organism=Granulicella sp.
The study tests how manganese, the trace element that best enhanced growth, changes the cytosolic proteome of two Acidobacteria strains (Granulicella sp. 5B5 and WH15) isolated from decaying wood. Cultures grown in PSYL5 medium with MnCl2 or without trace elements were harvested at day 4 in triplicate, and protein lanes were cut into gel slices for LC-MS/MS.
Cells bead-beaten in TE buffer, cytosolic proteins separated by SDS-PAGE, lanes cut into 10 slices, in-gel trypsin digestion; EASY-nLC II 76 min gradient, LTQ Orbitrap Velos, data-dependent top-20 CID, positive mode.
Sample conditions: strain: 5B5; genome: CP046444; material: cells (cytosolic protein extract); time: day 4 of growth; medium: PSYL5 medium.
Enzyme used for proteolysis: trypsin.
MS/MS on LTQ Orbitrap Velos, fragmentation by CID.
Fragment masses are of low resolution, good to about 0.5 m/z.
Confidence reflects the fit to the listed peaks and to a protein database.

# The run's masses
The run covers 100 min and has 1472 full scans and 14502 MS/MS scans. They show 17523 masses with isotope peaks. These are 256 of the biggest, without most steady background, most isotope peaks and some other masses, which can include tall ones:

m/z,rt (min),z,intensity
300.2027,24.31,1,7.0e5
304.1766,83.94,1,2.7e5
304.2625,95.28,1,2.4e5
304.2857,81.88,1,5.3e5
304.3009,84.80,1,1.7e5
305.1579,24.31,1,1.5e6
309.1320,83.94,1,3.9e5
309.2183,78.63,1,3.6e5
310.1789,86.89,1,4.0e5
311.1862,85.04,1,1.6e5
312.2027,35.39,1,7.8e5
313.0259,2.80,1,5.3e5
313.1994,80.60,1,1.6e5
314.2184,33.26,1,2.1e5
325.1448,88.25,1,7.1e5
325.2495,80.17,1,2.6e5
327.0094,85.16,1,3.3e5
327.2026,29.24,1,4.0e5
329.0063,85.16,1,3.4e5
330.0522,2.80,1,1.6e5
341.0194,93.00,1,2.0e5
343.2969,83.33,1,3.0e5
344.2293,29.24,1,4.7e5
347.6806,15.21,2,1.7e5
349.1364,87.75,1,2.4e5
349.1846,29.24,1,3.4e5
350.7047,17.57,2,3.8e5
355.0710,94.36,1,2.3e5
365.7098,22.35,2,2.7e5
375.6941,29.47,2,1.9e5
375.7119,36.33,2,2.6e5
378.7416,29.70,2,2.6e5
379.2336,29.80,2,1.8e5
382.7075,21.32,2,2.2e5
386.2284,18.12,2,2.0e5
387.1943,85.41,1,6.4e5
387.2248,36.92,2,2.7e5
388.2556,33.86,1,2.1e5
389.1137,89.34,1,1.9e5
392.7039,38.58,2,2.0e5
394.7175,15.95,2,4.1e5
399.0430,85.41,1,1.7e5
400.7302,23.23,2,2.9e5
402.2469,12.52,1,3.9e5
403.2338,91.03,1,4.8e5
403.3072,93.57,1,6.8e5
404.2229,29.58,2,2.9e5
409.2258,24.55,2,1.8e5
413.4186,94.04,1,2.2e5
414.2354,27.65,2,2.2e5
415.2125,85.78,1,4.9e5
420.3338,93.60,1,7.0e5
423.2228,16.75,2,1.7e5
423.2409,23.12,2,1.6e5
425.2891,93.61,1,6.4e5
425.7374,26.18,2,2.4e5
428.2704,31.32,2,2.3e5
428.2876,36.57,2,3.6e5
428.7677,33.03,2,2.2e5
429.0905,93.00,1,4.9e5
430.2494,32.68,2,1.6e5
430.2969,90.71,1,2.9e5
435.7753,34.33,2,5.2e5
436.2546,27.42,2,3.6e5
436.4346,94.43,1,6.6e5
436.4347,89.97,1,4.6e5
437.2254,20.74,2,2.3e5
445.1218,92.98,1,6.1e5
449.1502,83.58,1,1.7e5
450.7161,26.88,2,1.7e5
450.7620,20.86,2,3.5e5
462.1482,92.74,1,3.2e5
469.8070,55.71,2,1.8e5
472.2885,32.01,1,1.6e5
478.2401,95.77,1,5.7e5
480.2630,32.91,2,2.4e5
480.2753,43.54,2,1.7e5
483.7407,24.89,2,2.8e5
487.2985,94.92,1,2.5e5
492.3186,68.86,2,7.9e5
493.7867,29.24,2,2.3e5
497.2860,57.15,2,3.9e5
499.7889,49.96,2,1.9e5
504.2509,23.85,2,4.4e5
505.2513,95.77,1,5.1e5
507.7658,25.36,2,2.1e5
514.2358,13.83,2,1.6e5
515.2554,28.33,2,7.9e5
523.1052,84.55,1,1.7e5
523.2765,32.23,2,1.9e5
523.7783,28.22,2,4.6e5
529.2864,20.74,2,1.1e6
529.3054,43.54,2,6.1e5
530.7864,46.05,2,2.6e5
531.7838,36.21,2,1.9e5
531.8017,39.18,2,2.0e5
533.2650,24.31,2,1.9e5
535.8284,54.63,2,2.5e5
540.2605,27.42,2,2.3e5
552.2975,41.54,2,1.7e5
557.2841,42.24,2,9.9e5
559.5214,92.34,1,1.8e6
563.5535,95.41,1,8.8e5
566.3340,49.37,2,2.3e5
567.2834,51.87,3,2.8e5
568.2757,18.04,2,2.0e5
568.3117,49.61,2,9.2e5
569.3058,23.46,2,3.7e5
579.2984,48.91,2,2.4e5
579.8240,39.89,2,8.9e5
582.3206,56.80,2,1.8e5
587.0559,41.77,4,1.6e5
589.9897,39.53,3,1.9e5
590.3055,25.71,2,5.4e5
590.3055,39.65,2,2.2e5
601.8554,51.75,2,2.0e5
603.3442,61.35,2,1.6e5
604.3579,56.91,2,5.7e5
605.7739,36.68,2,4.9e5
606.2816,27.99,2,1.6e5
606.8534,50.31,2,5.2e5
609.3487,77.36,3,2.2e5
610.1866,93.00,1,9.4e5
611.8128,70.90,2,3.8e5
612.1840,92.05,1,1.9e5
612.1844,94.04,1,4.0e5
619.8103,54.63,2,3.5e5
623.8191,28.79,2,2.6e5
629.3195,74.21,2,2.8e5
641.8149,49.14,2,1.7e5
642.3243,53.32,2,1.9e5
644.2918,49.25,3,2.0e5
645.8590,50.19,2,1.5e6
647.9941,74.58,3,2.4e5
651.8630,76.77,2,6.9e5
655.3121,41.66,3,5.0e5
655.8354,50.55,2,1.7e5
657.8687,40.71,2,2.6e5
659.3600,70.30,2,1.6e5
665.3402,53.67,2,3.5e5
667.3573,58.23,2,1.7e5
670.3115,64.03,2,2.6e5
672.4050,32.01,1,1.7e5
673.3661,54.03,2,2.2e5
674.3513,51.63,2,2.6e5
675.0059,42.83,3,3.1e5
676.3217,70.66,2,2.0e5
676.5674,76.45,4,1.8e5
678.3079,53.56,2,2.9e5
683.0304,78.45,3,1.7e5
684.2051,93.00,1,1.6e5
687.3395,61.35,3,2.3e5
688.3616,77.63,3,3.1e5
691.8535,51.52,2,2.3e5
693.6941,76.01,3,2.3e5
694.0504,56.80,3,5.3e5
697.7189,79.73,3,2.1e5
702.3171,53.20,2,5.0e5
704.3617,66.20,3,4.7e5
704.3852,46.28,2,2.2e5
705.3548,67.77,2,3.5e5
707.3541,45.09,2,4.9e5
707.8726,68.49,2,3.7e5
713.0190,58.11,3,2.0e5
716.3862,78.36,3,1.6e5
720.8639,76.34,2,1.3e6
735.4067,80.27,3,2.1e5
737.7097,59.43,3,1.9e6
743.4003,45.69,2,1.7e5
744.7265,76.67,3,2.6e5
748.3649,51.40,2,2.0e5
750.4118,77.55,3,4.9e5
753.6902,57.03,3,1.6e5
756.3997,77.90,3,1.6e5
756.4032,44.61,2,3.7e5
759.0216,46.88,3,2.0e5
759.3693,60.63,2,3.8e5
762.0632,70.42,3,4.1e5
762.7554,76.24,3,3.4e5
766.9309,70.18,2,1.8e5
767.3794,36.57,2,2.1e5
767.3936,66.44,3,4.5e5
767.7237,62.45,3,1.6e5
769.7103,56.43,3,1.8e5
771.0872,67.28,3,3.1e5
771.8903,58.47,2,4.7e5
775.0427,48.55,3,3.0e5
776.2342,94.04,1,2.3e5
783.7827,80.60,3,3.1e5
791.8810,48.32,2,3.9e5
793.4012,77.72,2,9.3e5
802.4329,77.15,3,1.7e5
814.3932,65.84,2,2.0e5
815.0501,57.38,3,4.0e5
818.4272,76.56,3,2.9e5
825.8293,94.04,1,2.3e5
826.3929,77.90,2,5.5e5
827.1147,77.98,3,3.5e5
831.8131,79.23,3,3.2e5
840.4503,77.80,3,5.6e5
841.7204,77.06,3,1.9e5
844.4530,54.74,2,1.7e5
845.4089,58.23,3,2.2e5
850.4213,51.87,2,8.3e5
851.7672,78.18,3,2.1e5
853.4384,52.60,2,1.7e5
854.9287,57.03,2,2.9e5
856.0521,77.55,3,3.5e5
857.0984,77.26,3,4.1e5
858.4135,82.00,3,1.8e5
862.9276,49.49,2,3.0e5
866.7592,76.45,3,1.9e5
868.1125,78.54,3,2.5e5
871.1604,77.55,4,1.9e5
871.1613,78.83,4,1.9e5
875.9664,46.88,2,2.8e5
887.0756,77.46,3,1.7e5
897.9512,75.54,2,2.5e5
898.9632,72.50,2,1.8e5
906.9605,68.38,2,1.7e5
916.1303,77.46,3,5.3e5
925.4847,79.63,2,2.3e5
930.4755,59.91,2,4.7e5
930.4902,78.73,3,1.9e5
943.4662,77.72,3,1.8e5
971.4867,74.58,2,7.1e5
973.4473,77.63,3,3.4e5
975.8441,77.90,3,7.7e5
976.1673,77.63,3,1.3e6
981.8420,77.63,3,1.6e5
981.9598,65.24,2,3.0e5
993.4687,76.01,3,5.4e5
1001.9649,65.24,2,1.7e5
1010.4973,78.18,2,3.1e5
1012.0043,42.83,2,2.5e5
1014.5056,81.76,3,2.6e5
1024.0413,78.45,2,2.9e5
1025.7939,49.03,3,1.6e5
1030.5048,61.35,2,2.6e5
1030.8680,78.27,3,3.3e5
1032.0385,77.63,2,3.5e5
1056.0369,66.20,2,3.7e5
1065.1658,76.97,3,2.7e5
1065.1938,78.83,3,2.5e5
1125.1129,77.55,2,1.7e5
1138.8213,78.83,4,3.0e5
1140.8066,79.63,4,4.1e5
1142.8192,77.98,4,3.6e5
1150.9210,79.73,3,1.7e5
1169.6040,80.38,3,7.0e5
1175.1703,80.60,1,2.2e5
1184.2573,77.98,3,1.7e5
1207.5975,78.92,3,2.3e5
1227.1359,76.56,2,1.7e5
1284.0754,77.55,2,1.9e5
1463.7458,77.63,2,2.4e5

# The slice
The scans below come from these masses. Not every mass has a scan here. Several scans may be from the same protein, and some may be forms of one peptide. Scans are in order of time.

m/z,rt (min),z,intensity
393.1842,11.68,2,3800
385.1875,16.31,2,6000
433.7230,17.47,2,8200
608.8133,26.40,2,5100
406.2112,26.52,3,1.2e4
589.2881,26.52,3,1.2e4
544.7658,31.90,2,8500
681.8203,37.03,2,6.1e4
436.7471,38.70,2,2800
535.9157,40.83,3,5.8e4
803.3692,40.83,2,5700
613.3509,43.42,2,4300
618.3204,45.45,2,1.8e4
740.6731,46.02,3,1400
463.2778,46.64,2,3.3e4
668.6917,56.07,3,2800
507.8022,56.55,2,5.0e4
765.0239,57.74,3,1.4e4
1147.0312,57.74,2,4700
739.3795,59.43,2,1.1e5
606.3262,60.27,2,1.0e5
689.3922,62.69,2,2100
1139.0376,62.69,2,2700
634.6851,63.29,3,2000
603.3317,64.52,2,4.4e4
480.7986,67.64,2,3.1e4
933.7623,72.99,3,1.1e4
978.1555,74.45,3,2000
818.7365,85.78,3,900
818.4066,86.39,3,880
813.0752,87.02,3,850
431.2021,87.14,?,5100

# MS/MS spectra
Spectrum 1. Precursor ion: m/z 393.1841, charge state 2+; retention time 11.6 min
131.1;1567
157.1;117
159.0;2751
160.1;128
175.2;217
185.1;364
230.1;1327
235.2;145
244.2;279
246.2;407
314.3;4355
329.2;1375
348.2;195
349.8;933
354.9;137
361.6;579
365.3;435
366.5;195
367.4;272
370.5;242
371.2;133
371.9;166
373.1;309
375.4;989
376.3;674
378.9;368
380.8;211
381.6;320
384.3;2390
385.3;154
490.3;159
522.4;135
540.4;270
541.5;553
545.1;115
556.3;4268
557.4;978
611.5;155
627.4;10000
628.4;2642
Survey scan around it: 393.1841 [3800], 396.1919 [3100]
Candidate sequences:
#1 SAAYM(ox)AR [95%]
Source protein: S-adenosylmethionine synthase (metK, A0A4Q0SY18, Granulicella sibirica)
Peak labels: 175.2 = y1, 246.2 = y2, 556.3 = y4, 627.4 = y5, 314.3 = y5++, 349.8 = y6++, 159.0 = b2, 230.1 = b3, 540.4 = b5, 131.1 = a2, 365.3 = a4, 375.4 = y3-H2O or b4-H2O, 384.3 = parent-H2O++, 557.4 = y4 isotope, 628.4 = y5 isotope

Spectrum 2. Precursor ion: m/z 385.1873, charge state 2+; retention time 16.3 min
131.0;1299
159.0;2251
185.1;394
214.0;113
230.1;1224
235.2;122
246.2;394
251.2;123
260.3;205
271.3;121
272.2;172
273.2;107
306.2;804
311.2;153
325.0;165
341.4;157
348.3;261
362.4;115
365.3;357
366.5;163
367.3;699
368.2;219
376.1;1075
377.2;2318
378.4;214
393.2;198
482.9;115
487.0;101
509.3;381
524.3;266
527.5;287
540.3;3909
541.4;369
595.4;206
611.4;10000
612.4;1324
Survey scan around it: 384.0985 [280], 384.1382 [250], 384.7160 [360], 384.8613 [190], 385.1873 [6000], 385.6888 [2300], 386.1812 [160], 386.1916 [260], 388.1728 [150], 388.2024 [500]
Relative to scan 1, the neutral mass is about 15.99 Da lighter. Shared peaks include that scan's b2, b3 and y2. Shifted by that mass, divided by the ion's charge: that scan's b5 to 524.3, y4 to 540.3, y5 to 611.4, y5++ to 306.2.
Candidate sequences:
#1 SAAYMAR [99%]
Source protein: S-adenosylmethionine synthase (metK, A0A4Q0SY18, Granulicella sibirica)
Peak labels: 246.2 = y2, 377.2 = y3, 540.3 = y4, 611.4 = y5, 306.2 = y5++, 159.0 = b2, 230.1 = b3, 393.2 = b4, 524.3 = b5, 595.4 = b6, 131.0 = a2, 365.3 = a4, 376.1 = parent-H2O++, 378.4 = y3 isotope, 541.4 = y4 isotope, 612.4 = y5 isotope

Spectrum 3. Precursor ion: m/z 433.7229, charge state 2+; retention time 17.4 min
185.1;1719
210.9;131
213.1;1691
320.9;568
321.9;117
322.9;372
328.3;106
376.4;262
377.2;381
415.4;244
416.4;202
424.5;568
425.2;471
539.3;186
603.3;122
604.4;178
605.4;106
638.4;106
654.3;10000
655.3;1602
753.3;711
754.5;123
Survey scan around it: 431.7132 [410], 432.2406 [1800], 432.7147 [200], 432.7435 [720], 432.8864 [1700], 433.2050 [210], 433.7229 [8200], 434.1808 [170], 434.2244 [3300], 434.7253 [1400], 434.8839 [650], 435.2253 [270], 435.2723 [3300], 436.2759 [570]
Candidate sequences:
#1 IVN(deam)NYSR [95%]
Source protein: Alpha-amylase/alpha-mannosidase (GH57 family) (HDF16_002949, A0A7W8E5I7, Granulicella aggregans)
Peak labels: 654.3 = y5, 753.3 = y6, 377.2 = y6++, 213.1 = b2, 185.1 = a2, 655.3 = y5 isotope, 754.5 = y6 isotope

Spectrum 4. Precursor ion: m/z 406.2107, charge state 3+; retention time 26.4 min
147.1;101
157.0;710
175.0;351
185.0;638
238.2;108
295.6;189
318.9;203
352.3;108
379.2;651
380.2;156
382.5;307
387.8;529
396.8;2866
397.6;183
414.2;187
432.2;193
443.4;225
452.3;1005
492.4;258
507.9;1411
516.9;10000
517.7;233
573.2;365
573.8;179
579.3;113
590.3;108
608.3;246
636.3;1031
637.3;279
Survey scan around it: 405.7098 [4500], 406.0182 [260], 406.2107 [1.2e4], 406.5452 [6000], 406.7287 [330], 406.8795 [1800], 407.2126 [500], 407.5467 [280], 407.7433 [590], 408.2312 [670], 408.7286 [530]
Candidate sequences:
#1 ALEEALN(deam)GDRK [98%]
Source protein: Lon protease (lon, A0A7W7ZH16, Granulicella aggregans)
Peak labels: 590.3 = y5, 387.8 = y7++, 452.3 = y8++, 516.9 = y9++, 185.0 = b2, 507.9 = y9-H2O++, 157.0 = a2

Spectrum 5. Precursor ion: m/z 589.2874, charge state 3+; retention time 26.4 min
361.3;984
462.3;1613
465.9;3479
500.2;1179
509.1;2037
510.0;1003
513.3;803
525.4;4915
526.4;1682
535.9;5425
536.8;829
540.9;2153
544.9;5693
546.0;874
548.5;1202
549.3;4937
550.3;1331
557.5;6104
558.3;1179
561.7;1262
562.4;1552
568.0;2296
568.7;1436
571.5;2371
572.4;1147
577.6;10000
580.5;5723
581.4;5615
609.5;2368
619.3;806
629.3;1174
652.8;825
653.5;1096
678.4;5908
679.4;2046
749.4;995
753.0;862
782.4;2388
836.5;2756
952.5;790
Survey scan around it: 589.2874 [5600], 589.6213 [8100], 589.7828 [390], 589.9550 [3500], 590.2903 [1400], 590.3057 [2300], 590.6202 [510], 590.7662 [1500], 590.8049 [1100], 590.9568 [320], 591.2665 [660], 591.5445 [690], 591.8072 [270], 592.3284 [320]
Candidate sequences:
#1 KLEAM(ox)PPM(ox)SAESTVSR [98%]
Source protein: Lon protease (lon, A0A7W7ZH16, Granulicella aggregans)
Peak labels: 361.3 = y3, 462.3 = y4, 549.3 = y5, 678.4 = y6, 749.4 = y7, 836.5 = y8, 540.9 = y10++, 465.9 = b8++, 509.1 = b9++, 544.9 = b10++, 609.5 = b11++, 652.8 = b12++, 753.0 = b14++, 535.9 = b10-H2O++, 550.3 = y5 isotope, 679.4 = y6 isotope

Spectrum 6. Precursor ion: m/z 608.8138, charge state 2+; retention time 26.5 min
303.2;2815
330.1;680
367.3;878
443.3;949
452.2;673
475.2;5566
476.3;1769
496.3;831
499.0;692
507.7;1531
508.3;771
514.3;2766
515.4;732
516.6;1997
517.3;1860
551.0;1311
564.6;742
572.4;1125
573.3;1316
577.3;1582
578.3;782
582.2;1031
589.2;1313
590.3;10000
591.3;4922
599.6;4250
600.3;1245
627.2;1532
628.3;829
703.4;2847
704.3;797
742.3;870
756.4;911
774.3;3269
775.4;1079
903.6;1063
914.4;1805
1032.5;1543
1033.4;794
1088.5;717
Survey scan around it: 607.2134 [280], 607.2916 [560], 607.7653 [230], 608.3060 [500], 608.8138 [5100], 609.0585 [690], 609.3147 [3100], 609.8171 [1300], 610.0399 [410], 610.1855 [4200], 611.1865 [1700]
Candidate sequences:
#1 ALEEALN(deam)GDRK [98%]
Source protein: Lon protease (lon, A0A7W7ZH16, Granulicella aggregans)
Peak labels: 303.2 = y2, 475.2 = y4, 590.3 = y5, 703.4 = y6, 774.3 = y7, 903.6 = y8, 452.2 = y8++, 1032.5 = y9, 443.3 = b4, 514.3 = b5, 627.2 = b6, 742.3 = b7, 914.4 = b9, 572.4 = y5-H2O, 756.4 = y7-H2O, 496.3 = b5-H2O, 573.3 = y5-NH3 or y10++, 599.6 = parent-H2O++, 476.3 = y4 isotope, 515.4 = b5 isotope, 591.3 = y5 isotope, 628.3 = b6 isotope, 704.3 = y6 isotope, 775.4 = y7 isotope, 1033.4 = y9 isotope

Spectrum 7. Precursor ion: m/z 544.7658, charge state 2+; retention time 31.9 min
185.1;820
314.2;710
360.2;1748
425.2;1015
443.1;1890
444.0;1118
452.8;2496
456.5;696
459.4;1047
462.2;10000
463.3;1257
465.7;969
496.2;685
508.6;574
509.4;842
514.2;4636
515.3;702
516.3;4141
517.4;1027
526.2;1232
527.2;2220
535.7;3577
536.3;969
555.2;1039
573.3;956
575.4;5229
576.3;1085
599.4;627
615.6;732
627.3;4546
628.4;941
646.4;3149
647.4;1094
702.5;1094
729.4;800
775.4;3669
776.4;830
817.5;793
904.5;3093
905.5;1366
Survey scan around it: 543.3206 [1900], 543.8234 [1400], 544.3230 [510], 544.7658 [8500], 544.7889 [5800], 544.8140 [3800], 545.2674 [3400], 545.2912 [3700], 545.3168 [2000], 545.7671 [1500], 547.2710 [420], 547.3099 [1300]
Compared with scan 4, the neutral mass is about 128.09 Da lighter. The peaks in common include scan 4's b2. Shifted by that mass, divided by the ion's charge: scan 4's y5 to 462.2 (y4 here), y9++ to 452.8 (y8++ here).
Candidate sequences:
#1 ALEEALN(deam)GDR [90%]
Source protein: Lon protease (lon, A0A7W7ZH16, Granulicella aggregans)
Peak labels: 462.2 = y4, 575.4 = y5, 646.4 = y6, 775.4 = y7, 904.5 = y8, 452.8 = y8++, 509.4 = y9++, 185.1 = b2, 314.2 = b3, 514.2 = b5, 627.3 = b6, 425.2 = b4-H2O, 496.2 = b5-H2O, 599.4 = a6, 535.7 = parent-H2O++, 463.3 = y4 isotope, 515.3 = b5 isotope, 576.3 = y5 isotope, 647.4 = y6 isotope, 776.4 = y7 isotope, 905.5 = y8 isotope

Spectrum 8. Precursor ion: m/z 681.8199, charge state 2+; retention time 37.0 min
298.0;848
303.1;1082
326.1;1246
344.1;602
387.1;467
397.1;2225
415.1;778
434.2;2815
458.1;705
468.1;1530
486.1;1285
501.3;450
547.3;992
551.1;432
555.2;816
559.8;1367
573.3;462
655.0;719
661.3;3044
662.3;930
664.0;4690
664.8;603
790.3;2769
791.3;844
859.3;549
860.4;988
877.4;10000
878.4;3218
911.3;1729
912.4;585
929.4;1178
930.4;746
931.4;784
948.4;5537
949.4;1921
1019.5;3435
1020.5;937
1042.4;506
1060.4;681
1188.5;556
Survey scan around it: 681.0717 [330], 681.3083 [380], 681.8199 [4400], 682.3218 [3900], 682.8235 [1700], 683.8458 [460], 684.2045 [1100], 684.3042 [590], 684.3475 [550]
Candidate sequences:
#1 EDVAASENLMQR [99%]
Source protein: Isoleucine--tRNA ligase (ileS, A0A7W7ZCX9, Granulicella aggregans)
Peak labels: 303.1 = y2, 434.2 = y3, 547.3 = y4, 661.3 = y5, 790.3 = y6, 877.4 = y7, 948.4 = y8, 1019.5 = y9, 559.8 = y10++, 344.1 = b3, 415.1 = b4, 486.1 = b5, 573.3 = b6, 929.4 = b9, 1060.4 = b10, 1188.5 = b11, 859.3 = y7-H2O, 860.4 = y7-NH3, 931.4 = y8-NH3, 501.3 = y9-H2O++, 326.1 = b3-H2O, 397.1 = b4-H2O, 468.1 = b5-H2O, 555.2 = b6-H2O, 911.3 = b9-H2O, 1042.4 = b10-H2O, 387.1 = a4, 458.1 = a5, 662.3 = y5 isotope, 791.3 = y6 isotope, 878.4 = y7 isotope, 949.4 = y8 isotope, 1020.5 = y9 isotope

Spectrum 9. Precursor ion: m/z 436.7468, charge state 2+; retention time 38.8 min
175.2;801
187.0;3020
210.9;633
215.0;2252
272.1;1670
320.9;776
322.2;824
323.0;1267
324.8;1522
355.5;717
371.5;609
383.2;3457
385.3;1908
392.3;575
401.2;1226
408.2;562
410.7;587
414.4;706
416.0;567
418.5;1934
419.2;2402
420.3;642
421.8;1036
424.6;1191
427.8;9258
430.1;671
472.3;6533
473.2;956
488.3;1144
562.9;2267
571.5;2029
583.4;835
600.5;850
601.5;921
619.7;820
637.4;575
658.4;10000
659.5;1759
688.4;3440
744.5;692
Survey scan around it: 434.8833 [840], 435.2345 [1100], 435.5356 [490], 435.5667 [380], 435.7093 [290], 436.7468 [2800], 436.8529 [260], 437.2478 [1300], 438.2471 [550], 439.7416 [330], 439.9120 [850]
Candidate sequences:
#1 N(deam)VSVSIPR [98%]
Source protein: UvrABC system protein A (GRAN_2495, A0A4Q0T105, Granulicella sibirica)
Peak labels: 175.2 = y1, 272.1 = y2, 385.3 = y3, 472.3 = y4, 571.5 = y5, 658.4 = y6, 215.0 = b2, 401.2 = b4, 488.3 = b5, 601.5 = b6, 320.9 = y6-H2O++, 383.2 = b4-H2O, 583.4 = b6-H2O, 187.0 = a2, 427.8 = parent-H2O++, 473.2 = y4 isotope, 659.5 = y6 isotope

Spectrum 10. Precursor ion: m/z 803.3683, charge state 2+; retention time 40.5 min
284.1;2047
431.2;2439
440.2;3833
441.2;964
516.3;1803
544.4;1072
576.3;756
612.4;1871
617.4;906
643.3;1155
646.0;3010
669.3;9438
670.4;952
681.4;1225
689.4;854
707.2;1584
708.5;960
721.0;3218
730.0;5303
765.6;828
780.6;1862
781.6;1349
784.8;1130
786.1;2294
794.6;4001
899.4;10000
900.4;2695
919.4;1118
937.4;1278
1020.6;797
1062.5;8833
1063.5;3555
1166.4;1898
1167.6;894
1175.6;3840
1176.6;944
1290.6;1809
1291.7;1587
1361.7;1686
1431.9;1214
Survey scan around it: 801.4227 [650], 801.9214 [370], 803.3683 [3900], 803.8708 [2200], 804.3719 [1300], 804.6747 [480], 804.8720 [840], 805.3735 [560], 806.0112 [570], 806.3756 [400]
Candidate sequences:
#1 FPADLYTEGGDQHR [99%]
Source protein: Isoleucine--tRNA ligase (ileS, A0A7W7ZCX9, Granulicella aggregans)
Peak labels: 440.2 = y3, 612.4 = y5, 669.3 = y6, 899.4 = y8, 1062.5 = y9, 1175.6 = y10, 1290.6 = y11, 646.0 = y11++, 1361.7 = y12, 681.4 = y12++, 730.0 = y13++, 431.2 = b4, 544.4 = b5, 937.4 = b8, 1166.4 = b11, 721.0 = y13-H2O++, 689.4 = b6-H2O, 919.4 = b8-H2O, 516.3 = a5, 794.6 = parent-H2O++, 441.2 = y3 isotope, 670.4 = y6 isotope, 900.4 = y8 isotope, 1063.5 = y9 isotope, 1167.6 = b11 isotope, 1176.6 = y10 isotope, 1291.7 = y11 isotope

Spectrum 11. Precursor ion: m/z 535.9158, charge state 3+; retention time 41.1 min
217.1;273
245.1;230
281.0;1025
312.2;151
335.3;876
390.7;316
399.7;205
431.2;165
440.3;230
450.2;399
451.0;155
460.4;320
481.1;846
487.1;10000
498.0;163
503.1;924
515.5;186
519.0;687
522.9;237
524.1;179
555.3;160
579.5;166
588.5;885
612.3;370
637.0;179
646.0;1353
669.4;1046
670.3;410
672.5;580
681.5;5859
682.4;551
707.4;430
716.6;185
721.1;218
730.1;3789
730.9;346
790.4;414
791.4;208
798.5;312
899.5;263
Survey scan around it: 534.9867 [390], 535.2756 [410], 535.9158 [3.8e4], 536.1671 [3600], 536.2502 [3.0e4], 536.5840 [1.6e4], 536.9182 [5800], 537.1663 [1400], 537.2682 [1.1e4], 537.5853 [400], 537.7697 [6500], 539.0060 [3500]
The same neutral mass as scan 10, at another charge. Shared peaks include scan 10's b4, y3, y5, y6, y8, y11++, y12++ and y13++.
Candidate sequences:
#1 FPADLYTEGGDQHR [99%]
Source protein: Isoleucine--tRNA ligase (ileS, A0A7W7ZCX9, Granulicella aggregans)
Peak labels: 312.2 = y2, 440.3 = y3, 555.3 = y4, 612.3 = y5, 669.4 = y6, 335.3 = y6++, 798.5 = y7, 399.7 = y7++, 899.5 = y8, 450.2 = y8++, 588.5 = y10++, 646.0 = y11++, 681.5 = y12++, 730.1 = y13++, 487.1 = y13+++, 245.1 = b2, 431.2 = b4, 707.4 = b6, 522.9 = y9-H2O++, 672.5 = y12-H2O++, 481.1 = y13-H2O+++, 790.4 = b7-H2O, 460.4 = b8-H2O++, 217.1 = a2, 670.3 = y6 isotope, 791.4 = b7-H2O isotope

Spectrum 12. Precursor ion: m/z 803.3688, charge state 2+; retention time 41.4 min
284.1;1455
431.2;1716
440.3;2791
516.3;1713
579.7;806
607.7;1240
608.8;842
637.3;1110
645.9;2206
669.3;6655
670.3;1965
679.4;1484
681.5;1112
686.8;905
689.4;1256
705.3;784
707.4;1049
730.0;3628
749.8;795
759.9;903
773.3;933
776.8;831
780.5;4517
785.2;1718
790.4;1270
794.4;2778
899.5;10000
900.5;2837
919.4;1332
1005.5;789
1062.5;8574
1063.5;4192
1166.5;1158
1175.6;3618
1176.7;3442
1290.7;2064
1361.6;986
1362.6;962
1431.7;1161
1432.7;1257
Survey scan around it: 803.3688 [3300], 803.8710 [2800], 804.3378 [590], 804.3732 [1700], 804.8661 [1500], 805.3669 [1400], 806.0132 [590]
The same precursor as scan 10. Recurring here: that scan's y8, y9, y10, y11, y11++, y12, y12++ and y13++.
Candidate sequences:
#1 FPADLYTEGGDQHR [99%]
Source protein: Isoleucine--tRNA ligase (ileS, A0A7W7ZCX9, Granulicella aggregans)
Peak labels: 440.3 = y3, 669.3 = y6, 899.5 = y8, 1062.5 = y9, 1175.6 = y10, 1290.7 = y11, 645.9 = y11++, 1361.6 = y12, 681.5 = y12++, 730.0 = y13++, 431.2 = b4, 707.4 = b6, 1166.5 = b11, 1431.7 = b13, 689.4 = b6-H2O, 790.4 = b7-H2O, 919.4 = b8-H2O, 516.3 = a5, 679.4 = a6, 794.4 = parent-H2O++, 670.3 = y6 isotope, 900.5 = y8 isotope, 1063.5 = y9 isotope, 1362.6 = y12 isotope, 1432.7 = b13 isotope

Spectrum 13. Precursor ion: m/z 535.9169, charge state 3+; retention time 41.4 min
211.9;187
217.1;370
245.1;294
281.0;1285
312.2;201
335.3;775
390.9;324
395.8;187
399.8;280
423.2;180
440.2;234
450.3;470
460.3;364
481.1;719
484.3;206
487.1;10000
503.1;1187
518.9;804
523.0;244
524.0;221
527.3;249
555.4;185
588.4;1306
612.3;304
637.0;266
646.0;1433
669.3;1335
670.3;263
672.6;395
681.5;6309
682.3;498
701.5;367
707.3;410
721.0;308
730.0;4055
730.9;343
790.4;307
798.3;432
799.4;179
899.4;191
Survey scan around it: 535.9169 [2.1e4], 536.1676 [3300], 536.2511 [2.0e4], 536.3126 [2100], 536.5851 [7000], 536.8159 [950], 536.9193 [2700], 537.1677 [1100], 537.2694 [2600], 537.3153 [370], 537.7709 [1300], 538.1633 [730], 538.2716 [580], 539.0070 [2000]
The same precursor as scan 11 and at about the same time. Shared peaks include that scan's y7++, y8, y8++, y10++, y11++, y12++, y13++ and y13+++.
Candidate sequences:
#1 FPADLYTEGGDQHR [99%]
Source protein: Isoleucine--tRNA ligase (ileS, A0A7W7ZCX9, Granulicella aggregans)
Peak labels: 312.2 = y2, 440.2 = y3, 612.3 = y5, 669.3 = y6, 335.3 = y6++, 798.3 = y7, 399.8 = y7++, 899.4 = y8, 450.3 = y8++, 588.4 = y10++, 646.0 = y11++, 681.5 = y12++, 730.0 = y13++, 487.1 = y13+++, 245.1 = b2, 707.3 = b6, 790.4 = b7-H2O, 460.3 = b8-H2O++, 217.1 = a2, 670.3 = y6 isotope, 799.4 = y7 isotope

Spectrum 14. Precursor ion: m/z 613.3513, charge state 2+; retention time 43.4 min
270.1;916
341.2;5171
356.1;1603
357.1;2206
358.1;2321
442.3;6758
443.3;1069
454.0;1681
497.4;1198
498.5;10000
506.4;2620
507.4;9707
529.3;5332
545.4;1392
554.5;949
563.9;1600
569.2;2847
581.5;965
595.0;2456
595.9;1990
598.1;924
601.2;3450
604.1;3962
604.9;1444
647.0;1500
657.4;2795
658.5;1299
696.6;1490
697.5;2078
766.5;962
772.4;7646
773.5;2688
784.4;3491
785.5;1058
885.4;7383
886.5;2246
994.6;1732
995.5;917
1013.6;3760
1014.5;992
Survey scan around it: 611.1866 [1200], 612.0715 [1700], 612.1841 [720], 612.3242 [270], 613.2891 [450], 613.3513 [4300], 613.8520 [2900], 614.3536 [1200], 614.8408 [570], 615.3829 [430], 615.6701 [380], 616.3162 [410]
Candidate sequences:
#1 VIQIDQSPIGR [99%]
Source protein: UvrABC system protein A (GRAN_2495, A0A4Q0T105, Granulicella sibirica)
Peak labels: 442.3 = y4, 529.3 = y5, 657.4 = y6, 772.4 = y7, 885.4 = y8, 1013.6 = y9, 507.4 = y9++, 563.9 = y10++, 341.2 = b3, 569.2 = b5, 697.5 = b6, 784.4 = b7, 994.6 = b9, 766.5 = b7-H2O, 604.1 = parent-H2O++, 443.3 = y4 isotope, 658.5 = y6 isotope, 773.5 = y7 isotope, 785.5 = b7 isotope, 886.5 = y8 isotope, 1014.5 = y9 isotope

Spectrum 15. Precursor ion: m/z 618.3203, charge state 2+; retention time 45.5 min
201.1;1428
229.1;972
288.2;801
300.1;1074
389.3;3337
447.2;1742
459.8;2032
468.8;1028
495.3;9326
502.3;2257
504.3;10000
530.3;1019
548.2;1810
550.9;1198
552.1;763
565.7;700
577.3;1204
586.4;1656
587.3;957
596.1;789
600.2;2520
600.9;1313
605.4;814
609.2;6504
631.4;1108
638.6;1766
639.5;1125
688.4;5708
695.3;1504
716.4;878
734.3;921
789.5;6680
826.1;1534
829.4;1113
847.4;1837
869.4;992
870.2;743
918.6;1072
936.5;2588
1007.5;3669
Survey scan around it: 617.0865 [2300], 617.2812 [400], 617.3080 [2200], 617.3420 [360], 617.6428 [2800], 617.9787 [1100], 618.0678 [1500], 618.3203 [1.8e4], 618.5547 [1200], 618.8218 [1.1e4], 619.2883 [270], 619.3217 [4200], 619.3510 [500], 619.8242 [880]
Candidate sequences:
#1 DIAM(ox)TGEITLR [99%]
Source protein: Lon protease (lon, A0A7W7ZH16, Granulicella aggregans)
Peak labels: 288.2 = y2, 389.3 = y3, 502.3 = y4, 631.4 = y5, 688.4 = y6, 789.5 = y7, 936.5 = y8, 468.8 = y8++, 1007.5 = y9, 504.3 = y9++, 229.1 = b2, 300.1 = b3, 447.2 = b4, 548.2 = b5, 605.4 = b6, 734.3 = b7, 847.4 = b8, 495.3 = y9-H2O++, 530.3 = b5-H2O, 829.4 = b8-H2O, 201.1 = a2, 609.2 = parent-H2O++

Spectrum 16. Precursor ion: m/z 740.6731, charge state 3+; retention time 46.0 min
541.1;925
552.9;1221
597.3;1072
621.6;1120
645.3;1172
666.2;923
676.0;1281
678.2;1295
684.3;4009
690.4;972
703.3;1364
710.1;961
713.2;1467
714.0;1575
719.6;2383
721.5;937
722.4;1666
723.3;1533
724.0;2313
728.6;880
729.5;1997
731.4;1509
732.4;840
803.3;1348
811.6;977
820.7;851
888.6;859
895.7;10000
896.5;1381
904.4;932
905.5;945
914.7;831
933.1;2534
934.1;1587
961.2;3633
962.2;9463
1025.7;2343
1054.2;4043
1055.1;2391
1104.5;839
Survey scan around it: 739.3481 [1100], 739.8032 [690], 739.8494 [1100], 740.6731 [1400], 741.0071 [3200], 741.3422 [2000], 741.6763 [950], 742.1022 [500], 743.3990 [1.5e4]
Candidate sequences: no peptide assigned

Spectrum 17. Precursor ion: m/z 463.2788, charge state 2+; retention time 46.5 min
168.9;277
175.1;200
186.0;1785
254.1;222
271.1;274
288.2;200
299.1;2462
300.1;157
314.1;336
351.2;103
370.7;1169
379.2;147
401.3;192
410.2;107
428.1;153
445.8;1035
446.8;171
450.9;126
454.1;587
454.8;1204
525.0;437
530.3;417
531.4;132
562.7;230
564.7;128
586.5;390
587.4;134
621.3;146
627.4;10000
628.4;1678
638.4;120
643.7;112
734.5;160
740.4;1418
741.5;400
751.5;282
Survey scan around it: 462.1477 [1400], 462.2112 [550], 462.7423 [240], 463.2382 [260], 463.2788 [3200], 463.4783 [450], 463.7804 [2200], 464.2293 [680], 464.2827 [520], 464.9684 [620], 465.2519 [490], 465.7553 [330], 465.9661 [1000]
Candidate sequences:
#1 ANLPEIIR [99%]
Source protein: a variant or close relative of Alpha-amylase/alpha-mannosidase (GH57 family) (HDF16_002949, A0A7W8E5I7, Granulicella aggregans)
Peak labels: 175.1 = y1, 288.2 = y2, 401.3 = y3, 530.3 = y4, 627.4 = y5, 314.1 = y5++, 740.4 = y6, 370.7 = y6++, 186.0 = b2, 299.1 = b3, 751.5 = b7, 168.9 = b2-NH3, 531.4 = y4 isotope, 628.4 = y5 isotope, 741.5 = y6 isotope

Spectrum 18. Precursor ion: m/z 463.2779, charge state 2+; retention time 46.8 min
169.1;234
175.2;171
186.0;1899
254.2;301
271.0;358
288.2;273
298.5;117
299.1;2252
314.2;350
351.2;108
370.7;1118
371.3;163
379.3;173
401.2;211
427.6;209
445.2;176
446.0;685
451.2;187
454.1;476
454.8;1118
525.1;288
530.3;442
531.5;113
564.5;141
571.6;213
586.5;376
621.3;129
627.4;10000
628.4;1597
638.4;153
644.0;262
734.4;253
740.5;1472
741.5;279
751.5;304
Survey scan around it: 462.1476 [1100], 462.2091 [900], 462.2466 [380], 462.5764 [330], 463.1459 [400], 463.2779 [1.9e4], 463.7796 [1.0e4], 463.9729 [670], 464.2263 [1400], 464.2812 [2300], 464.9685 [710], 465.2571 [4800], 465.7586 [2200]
The same precursor as scan 17 and at about the same time. Shared peaks include that scan's b7, y2, y3, y4, y5, y5++, y6 and y6++.
Candidate sequences:
#1 ANLPEIIR [99%]
Source protein: a variant or close relative of Alpha-amylase/alpha-mannosidase (GH57 family) (HDF16_002949, A0A7W8E5I7, Granulicella aggregans)
Peak labels: 288.2 = y2, 401.2 = y3, 530.3 = y4, 627.4 = y5, 314.2 = y5++, 740.5 = y6, 370.7 = y6++, 186.0 = b2, 299.1 = b3, 751.5 = b7, 169.1 = b2-NH3, 734.4 = b7-NH3, 628.4 = y5 isotope, 741.5 = y6 isotope

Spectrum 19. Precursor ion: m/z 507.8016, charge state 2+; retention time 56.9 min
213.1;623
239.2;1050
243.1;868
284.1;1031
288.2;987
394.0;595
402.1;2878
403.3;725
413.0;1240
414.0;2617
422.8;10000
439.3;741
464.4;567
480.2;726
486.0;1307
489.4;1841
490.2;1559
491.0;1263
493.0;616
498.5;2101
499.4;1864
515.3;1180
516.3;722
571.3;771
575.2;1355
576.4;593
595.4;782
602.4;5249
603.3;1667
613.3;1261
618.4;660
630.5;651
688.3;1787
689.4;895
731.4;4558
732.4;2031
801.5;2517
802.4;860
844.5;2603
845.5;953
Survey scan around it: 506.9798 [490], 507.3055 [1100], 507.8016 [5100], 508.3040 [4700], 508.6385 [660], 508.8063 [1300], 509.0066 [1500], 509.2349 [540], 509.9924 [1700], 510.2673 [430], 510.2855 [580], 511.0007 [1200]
Candidate sequences:
#1 GIIESLNLR [95%]
Source protein: S-adenosylmethionine synthase (metK, A0A4Q0SY18, Granulicella sibirica)
Peak labels: 288.2 = y2, 402.1 = y3, 515.3 = y4, 602.4 = y5, 731.4 = y6, 844.5 = y7, 422.8 = y7++, 284.1 = b3, 613.3 = b6, 595.4 = b6-H2O, 403.3 = y3 isotope, 603.3 = y5 isotope, 732.4 = y6 isotope, 845.5 = y7 isotope

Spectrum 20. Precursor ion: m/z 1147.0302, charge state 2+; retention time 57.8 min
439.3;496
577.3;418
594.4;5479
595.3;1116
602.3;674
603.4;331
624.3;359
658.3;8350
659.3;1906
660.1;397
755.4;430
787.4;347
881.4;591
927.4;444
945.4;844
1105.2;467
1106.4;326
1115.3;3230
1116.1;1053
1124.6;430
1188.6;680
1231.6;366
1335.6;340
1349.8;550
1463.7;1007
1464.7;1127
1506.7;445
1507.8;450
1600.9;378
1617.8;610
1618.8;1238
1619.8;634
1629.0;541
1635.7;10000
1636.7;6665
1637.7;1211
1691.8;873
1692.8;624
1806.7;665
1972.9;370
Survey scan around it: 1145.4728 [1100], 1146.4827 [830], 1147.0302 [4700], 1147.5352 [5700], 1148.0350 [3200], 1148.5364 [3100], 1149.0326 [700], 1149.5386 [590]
Candidate sequences:
#1 YPIIDGQGNFGSVDGDPPAAM(ox)R [90%]
Source protein: DNA gyrase subunit A (gyrA, A0A7W7ZEH7, Granulicella aggregans)
Peak labels: 658.3 = y6, 945.4 = y9, 1188.6 = y12, 594.4 = y12++, 1335.6 = y13, 1506.7 = y15, 1691.8 = y17, 1806.7 = y18, 602.3 = b5, 659.3 = b6, 787.4 = b7, 1463.7 = b14, 1635.7 = b16, 755.4 = y7-H2O, 927.4 = y9-H2O, 1231.6 = b12-H2O, 1618.8 = b16-NH3, 603.4 = b5 isotope, 1464.7 = b14 isotope, 1507.8 = y15 isotope, 1619.8 = b16-NH3 isotope, 1636.7 = b16 isotope, 1692.8 = y17 isotope

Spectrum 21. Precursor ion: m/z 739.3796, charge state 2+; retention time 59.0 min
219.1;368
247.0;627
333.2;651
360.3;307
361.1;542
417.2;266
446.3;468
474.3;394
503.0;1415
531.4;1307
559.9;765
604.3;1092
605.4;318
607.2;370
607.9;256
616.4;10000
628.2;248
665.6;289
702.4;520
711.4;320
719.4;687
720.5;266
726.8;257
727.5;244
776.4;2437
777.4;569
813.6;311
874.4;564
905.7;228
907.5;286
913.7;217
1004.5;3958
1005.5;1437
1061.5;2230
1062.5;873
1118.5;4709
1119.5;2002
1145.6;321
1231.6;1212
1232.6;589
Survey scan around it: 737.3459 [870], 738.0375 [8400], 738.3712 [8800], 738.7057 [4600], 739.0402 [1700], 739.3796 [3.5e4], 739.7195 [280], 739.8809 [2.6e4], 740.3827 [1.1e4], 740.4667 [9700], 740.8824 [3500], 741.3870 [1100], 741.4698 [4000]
Candidate sequences:
#1 FVIGGPMGDTGLTGR [99%]
Source protein: S-adenosylmethionine synthase (metK, A0A4Q0SY18, Granulicella sibirica)
Peak labels: 333.2 = y3, 604.3 = y6, 719.4 = y7, 776.4 = y8, 907.5 = y9, 1004.5 = y10, 503.0 = y10++, 1061.5 = y11, 531.4 = y11++, 1118.5 = y12, 559.9 = y12++, 1231.6 = y13, 616.4 = y13++, 247.0 = b2, 360.3 = b3, 417.2 = b4, 474.3 = b5, 702.4 = b7, 874.4 = b9, 1145.6 = b12, 219.1 = a2, 605.4 = y6 isotope, 720.5 = y7 isotope, 777.4 = y8 isotope, 1005.5 = y10 isotope, 1062.5 = y11 isotope, 1119.5 = y12 isotope, 1232.6 = y13 isotope

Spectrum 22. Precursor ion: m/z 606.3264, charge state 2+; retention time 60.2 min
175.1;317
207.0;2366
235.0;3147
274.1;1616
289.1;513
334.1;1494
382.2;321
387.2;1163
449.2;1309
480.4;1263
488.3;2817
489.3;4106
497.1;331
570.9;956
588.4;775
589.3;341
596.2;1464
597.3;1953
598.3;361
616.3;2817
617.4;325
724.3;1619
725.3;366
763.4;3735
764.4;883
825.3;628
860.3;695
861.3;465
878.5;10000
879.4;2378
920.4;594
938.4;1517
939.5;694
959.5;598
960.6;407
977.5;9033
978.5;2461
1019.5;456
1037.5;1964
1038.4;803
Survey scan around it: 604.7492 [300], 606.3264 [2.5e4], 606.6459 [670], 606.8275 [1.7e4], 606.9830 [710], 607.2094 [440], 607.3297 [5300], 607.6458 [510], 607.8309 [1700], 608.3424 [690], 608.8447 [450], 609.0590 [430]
Candidate sequences:
#1 AYVDFQTLVR [99%]
Source protein: S-adenosylmethionine synthase (metK, A0A4Q0SY18, Granulicella sibirica)
Peak labels: 175.1 = y1, 274.1 = y2, 387.2 = y3, 488.3 = y4, 616.3 = y5, 763.4 = y6, 382.2 = y6++, 878.5 = y7, 977.5 = y8, 489.3 = y8++, 570.9 = y9++, 235.0 = b2, 334.1 = b3, 449.2 = b4, 596.2 = b5, 724.3 = b6, 825.3 = b7, 938.4 = b8, 1037.5 = b9, 860.3 = y7-H2O, 959.5 = y8-H2O, 480.4 = y8-H2O++, 920.4 = b8-H2O, 1019.5 = b9-H2O, 207.0 = a2, 597.3 = parent-H2O++, 617.4 = y5 isotope, 725.3 = b6 isotope, 764.4 = y6 isotope, 879.4 = y7 isotope, 939.5 = b8 isotope, 978.5 = y8 isotope, 1038.4 = b9 isotope

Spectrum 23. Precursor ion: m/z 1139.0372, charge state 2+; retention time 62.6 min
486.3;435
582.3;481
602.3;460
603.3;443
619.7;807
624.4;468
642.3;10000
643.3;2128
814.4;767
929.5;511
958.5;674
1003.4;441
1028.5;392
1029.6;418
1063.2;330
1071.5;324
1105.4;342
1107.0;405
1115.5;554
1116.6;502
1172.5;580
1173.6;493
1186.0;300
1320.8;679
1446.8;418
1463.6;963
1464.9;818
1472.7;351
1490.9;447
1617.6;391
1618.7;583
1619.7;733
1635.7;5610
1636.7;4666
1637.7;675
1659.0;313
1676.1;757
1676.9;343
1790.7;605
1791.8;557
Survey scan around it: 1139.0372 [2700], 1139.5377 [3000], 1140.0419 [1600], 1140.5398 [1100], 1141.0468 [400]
Compared with scan 20, the neutral mass is about 15.99 Da lighter. Recurring here: that scan's b5, b14 and b16. Shifted by that mass: that scan's y6 to 642.3, y9 to 929.5, y12 to 1172.5, y18 to 1790.7.
Candidate sequences:
#1 YPIIDGQGNFGSVDGDPPAAMR [99%]
Source protein: DNA gyrase subunit A (gyrA, A0A7W7ZEH7, Granulicella aggregans)
Peak labels: 642.3 = y6, 814.4 = y8, 929.5 = y9, 1028.5 = y10, 1115.5 = y11, 1172.5 = y12, 1790.7 = y18, 602.3 = b5, 958.5 = b9, 1105.4 = b10, 1463.6 = b14, 1635.7 = b16, 624.4 = y6-H2O, 1472.7 = y15-H2O, 1446.8 = b14-NH3, 1617.6 = b16-H2O, 643.3 = y6 isotope, 1173.6 = y12 isotope, 1636.7 = b16 isotope, 1791.8 = y18 isotope

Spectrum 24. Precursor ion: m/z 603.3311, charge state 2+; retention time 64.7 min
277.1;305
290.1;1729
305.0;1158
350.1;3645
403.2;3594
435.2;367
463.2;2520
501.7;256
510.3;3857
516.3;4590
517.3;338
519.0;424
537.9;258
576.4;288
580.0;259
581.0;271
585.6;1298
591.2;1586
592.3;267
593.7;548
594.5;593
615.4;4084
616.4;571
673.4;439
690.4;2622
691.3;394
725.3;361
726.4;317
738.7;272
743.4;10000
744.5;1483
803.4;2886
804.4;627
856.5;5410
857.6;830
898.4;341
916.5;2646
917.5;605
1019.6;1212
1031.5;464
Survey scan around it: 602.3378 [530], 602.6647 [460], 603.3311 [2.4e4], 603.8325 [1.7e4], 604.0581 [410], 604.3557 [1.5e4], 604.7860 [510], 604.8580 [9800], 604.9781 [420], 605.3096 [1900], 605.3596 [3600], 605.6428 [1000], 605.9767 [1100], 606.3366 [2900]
Candidate sequences: no peptide assigned

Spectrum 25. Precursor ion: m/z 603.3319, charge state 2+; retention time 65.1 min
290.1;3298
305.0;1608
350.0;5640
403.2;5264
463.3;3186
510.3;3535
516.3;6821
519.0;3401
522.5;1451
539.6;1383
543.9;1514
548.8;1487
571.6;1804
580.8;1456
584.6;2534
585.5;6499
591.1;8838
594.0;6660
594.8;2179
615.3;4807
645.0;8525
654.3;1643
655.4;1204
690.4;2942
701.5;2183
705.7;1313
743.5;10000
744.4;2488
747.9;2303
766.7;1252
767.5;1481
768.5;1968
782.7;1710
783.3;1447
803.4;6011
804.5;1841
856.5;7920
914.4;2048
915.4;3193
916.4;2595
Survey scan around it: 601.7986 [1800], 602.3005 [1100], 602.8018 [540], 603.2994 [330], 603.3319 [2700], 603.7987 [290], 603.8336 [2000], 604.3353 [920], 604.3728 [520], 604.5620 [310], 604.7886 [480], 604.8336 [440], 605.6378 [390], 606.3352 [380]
Candidate sequences: unknown

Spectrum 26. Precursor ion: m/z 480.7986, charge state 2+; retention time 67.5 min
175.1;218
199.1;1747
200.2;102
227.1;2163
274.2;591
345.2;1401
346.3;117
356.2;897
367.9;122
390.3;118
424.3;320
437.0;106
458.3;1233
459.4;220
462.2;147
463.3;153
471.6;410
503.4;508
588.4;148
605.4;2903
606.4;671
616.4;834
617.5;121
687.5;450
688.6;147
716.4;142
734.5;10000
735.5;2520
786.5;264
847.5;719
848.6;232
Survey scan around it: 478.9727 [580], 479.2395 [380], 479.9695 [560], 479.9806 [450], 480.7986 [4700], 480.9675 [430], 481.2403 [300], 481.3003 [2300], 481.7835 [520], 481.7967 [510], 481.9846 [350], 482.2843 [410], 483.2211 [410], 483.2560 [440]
Candidate sequences:
#1 ILEFLAVR [99%]
Source protein: Lon protease (lon, A0A7W7ZH16, Granulicella aggregans)
Peak labels: 175.1 = y1, 274.2 = y2, 345.2 = y3, 458.3 = y4, 605.4 = y5, 734.5 = y6, 847.5 = y7, 424.3 = y7++, 227.1 = b2, 356.2 = b3, 503.4 = b4, 616.4 = b5, 687.5 = b6, 786.5 = b7, 716.4 = y6-H2O, 199.1 = a2, 459.4 = y4 isotope, 606.4 = y5 isotope, 617.5 = b5 isotope, 688.6 = b6 isotope, 735.5 = y6 isotope, 848.6 = y7 isotope

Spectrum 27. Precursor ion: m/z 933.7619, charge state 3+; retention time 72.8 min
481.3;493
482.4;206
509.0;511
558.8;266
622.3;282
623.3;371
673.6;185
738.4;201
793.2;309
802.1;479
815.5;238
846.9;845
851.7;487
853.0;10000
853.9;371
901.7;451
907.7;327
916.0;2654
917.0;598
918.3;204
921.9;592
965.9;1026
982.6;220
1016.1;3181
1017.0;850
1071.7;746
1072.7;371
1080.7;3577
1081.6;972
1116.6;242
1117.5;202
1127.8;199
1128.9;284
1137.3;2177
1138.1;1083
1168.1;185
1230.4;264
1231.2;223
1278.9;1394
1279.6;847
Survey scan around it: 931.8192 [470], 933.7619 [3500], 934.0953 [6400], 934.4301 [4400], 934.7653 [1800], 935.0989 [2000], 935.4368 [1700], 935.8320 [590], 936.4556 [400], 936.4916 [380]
Candidate sequences: no peptide assigned

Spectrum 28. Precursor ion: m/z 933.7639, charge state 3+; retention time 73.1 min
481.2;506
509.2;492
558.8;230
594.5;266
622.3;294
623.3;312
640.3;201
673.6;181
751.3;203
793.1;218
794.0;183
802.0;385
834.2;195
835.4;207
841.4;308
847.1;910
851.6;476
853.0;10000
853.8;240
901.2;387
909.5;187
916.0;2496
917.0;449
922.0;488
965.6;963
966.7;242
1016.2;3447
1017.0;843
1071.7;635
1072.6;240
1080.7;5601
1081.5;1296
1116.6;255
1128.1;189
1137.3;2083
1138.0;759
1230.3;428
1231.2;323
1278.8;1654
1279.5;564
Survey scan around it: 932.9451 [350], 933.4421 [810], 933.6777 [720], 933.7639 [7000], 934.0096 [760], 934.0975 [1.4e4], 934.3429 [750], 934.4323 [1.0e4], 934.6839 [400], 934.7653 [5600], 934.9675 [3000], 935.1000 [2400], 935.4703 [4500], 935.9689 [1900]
Candidate sequences: unassigned

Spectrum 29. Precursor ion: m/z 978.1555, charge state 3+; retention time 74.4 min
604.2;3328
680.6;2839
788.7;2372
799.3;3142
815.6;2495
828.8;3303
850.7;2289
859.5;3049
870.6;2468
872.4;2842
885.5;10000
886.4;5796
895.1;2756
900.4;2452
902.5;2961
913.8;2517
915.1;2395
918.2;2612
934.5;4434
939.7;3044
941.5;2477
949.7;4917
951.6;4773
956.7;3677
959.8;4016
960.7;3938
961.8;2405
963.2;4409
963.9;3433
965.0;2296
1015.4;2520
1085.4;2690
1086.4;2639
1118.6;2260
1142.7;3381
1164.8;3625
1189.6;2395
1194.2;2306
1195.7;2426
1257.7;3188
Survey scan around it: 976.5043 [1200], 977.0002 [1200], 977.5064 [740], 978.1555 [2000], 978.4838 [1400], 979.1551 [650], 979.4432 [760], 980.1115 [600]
Candidate sequences:
#1 QFLDQM(ox)ERPDVDAIDGLSPAISIEQK as its M+1 isotope [90%]
Source protein: UvrABC system protein A (GRAN_2495, A0A4Q0T105, Granulicella sibirica)
Peak labels: 604.2 = y5, 885.5 = y8, 1142.7 = y11, 1257.7 = y12, 828.8 = y16++, 934.5 = y18++, 1164.8 = b21++, 915.1 = b16-H2O++, 886.4 = y8 isotope

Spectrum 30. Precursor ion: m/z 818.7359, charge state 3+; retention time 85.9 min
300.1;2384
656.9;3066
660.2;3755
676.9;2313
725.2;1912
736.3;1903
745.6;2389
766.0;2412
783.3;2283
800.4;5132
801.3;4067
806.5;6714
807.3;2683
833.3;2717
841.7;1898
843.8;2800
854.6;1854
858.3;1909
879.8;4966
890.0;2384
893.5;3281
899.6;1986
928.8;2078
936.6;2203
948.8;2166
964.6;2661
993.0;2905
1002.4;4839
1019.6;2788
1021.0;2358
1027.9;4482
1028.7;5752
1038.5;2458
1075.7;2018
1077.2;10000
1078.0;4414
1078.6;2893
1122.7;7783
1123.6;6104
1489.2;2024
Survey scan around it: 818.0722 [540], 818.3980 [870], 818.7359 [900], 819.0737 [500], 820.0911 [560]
Candidate sequences:
#1 LWVASVDFREDVAASENLM(ox)QR as its M+2 isotope [55%]
#2 LWVASVDFREDVAASEN(deam)LM(ox)QR as its M+1 isotope [40%]
Either deamidation, or the instrument picked a heavier isotope.
Source protein: Isoleucine--tRNA ligase (ileS, A0A7W7ZCX9, Granulicella aggregans)
Peak labels, assuming the first: 806.5 = y6, 893.5 = y7, 964.6 = y8, 841.7 = y14++, 948.8 = y16++, 1027.9 = y18++, 1077.2 = y19++, 300.1 = b2, 660.2 = b11++, 1002.4 = b18++, 1075.7 = b19++, 890.0 = y15-H2O++, 936.6 = b17-H2O++, 993.0 = b18-H2O++, 807.3 = y6 isotope

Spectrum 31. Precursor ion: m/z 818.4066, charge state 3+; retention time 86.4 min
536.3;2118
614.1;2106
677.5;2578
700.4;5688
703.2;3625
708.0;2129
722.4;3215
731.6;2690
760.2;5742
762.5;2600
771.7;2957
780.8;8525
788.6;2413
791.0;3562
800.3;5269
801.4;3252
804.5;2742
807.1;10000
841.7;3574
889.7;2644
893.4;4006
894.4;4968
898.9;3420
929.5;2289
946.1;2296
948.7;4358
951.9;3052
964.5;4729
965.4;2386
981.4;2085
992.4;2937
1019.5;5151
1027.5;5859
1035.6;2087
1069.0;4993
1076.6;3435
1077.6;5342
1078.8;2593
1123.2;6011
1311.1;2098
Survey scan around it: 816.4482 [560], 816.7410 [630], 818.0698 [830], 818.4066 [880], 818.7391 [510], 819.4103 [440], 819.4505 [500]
Candidate sequences:
#1 LWVASVDFREDVAASENLM(ox)QR as its M+1 isotope [99%]
Source protein: Isoleucine--tRNA ligase (ileS, A0A7W7ZCX9, Granulicella aggregans)
Peak labels: 677.5 = y5, 893.4 = y7, 964.5 = y8, 1035.6 = y9, 841.7 = y14++, 898.9 = y15++, 948.7 = y16++, 992.4 = y17++, 1027.5 = y18++, 788.6 = y6-H2O, 771.7 = b14-H2O++ or b7, 780.8 = b14++ or y20+++, 965.4 = y8 isotope

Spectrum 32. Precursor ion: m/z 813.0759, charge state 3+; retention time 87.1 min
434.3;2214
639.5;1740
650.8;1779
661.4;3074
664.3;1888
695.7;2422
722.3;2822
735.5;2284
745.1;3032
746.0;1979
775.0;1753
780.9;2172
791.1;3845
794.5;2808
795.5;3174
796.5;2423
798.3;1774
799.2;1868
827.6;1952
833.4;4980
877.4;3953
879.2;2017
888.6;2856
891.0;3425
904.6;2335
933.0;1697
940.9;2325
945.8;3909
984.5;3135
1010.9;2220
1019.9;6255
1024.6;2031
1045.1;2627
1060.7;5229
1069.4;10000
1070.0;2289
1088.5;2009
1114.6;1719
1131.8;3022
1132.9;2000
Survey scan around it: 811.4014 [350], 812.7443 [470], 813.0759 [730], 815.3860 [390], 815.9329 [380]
Candidate sequences:
#1 LWVASVDFREDVAASENLMQR as its M+1 isotope [99%]
Source protein: Isoleucine--tRNA ligase (ileS, A0A7W7ZCX9, Granulicella aggregans)
Peak labels: 434.3 = y3, 661.4 = y5, 877.4 = y7, 833.4 = y14++, 891.0 = y15++, 940.9 = y16++, 984.5 = y17++, 1019.9 = y18++, 1069.4 = y19++, 745.1 = b13++, 888.6 = b16++, 945.8 = b17++, 1131.8 = b20++

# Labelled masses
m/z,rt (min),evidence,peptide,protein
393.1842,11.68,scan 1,SAAYM(ox)AR,metK
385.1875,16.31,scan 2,SAAYMAR,metK
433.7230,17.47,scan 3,IVN(deam)NYSR,Alpha-amylase/alpha-mannosidase (GH57 family) (A0A7W8E5I7)
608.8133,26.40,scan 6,ALEEALN(deam)GDRK,lon
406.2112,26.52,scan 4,ALEEALN(deam)GDRK,lon
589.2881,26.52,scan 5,KLEAM(ox)PPM(ox)SAESTVSR,lon
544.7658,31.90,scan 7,ALEEALN(deam)GDR,lon
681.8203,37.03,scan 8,EDVAASENLMQR,ileS
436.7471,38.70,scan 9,N(deam)VSVSIPR,UvrABC system protein A (A0A4Q0T105)
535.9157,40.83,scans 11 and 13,FPADLYTEGGDQHR,ileS
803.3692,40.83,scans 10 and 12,FPADLYTEGGDQHR,ileS
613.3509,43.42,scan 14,VIQIDQSPIGR,UvrABC system protein A (A0A4Q0T105)
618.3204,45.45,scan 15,DIAM(ox)TGEITLR,lon
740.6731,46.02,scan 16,unlabelled,-
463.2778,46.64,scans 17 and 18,ANLPEIIR,a variant or close relative of Alpha-amylase/alpha-mannosidase (GH57 family) (A0A7W8E5I7)
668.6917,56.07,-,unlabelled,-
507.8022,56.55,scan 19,GIIESLNLR,metK
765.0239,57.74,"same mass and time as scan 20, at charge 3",YPIIDGQGNFGSVDGDPPAAM(ox)R,gyrA
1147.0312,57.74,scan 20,YPIIDGQGNFGSVDGDPPAAM(ox)R,gyrA
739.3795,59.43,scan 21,FVIGGPMGDTGLTGR,metK
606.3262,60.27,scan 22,AYVDFQTLVR,metK
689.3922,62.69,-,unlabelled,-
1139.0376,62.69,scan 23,YPIIDGQGNFGSVDGDPPAAMR,gyrA
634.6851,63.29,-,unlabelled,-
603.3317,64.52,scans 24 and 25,unlabelled,-
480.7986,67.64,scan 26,ILEFLAVR,lon
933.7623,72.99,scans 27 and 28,unlabelled,-
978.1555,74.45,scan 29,QFLDQM(ox)ERPDVDAIDGLSPAISIEQK as its M+1 isotope,UvrABC system protein A (A0A4Q0T105)
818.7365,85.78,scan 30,LWVASVDFREDVAASENLM(ox)QR as its M+2 isotope (uncertain),ileS
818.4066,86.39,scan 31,LWVASVDFREDVAASENLM(ox)QR as its M+1 isotope,ileS
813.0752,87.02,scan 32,LWVASVDFREDVAASENLMQR as its M+1 isotope,ileS
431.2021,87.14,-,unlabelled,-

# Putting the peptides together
- Scans 1, 2, 19, 21 and 22: 4 peptides of S-adenosylmethionine synthase (metK, A0A4Q0SY18, Granulicella sibirica). These scans cover residues 64-73, 230-244, 273-279 and 339-347 of its 391 residues.
- Scans 3, 17 and 18: 2 peptides of Alpha-amylase/alpha-mannosidase (GH57 family) (HDF16_002949, A0A7W8E5I7, Granulicella aggregans) or of its close relatives.
- Scans 4, 5, 6, 7, 15 and 26: 5 peptides of Lon protease (lon, A0A7W7ZH16, Granulicella aggregans). These scans cover residues 44-54, 280-295, 337-344 and 704-714 of its 808 residues.
- Scans 8, 10, 11, 12, 13, 30, 31 and 32: 3 peptides of Isoleucine--tRNA ligase (ileS, A0A7W7ZCX9, Granulicella aggregans). These scans cover residues 597-610 and 670-690 of its 982 residues.
- Scans 9, 14 and 29: 3 peptides of UvrABC system protein A (GRAN_2495, A0A4Q0T105, Granulicella sibirica). These scans cover residues 18-25, 65-90 and 699-709 of its 1046 residues.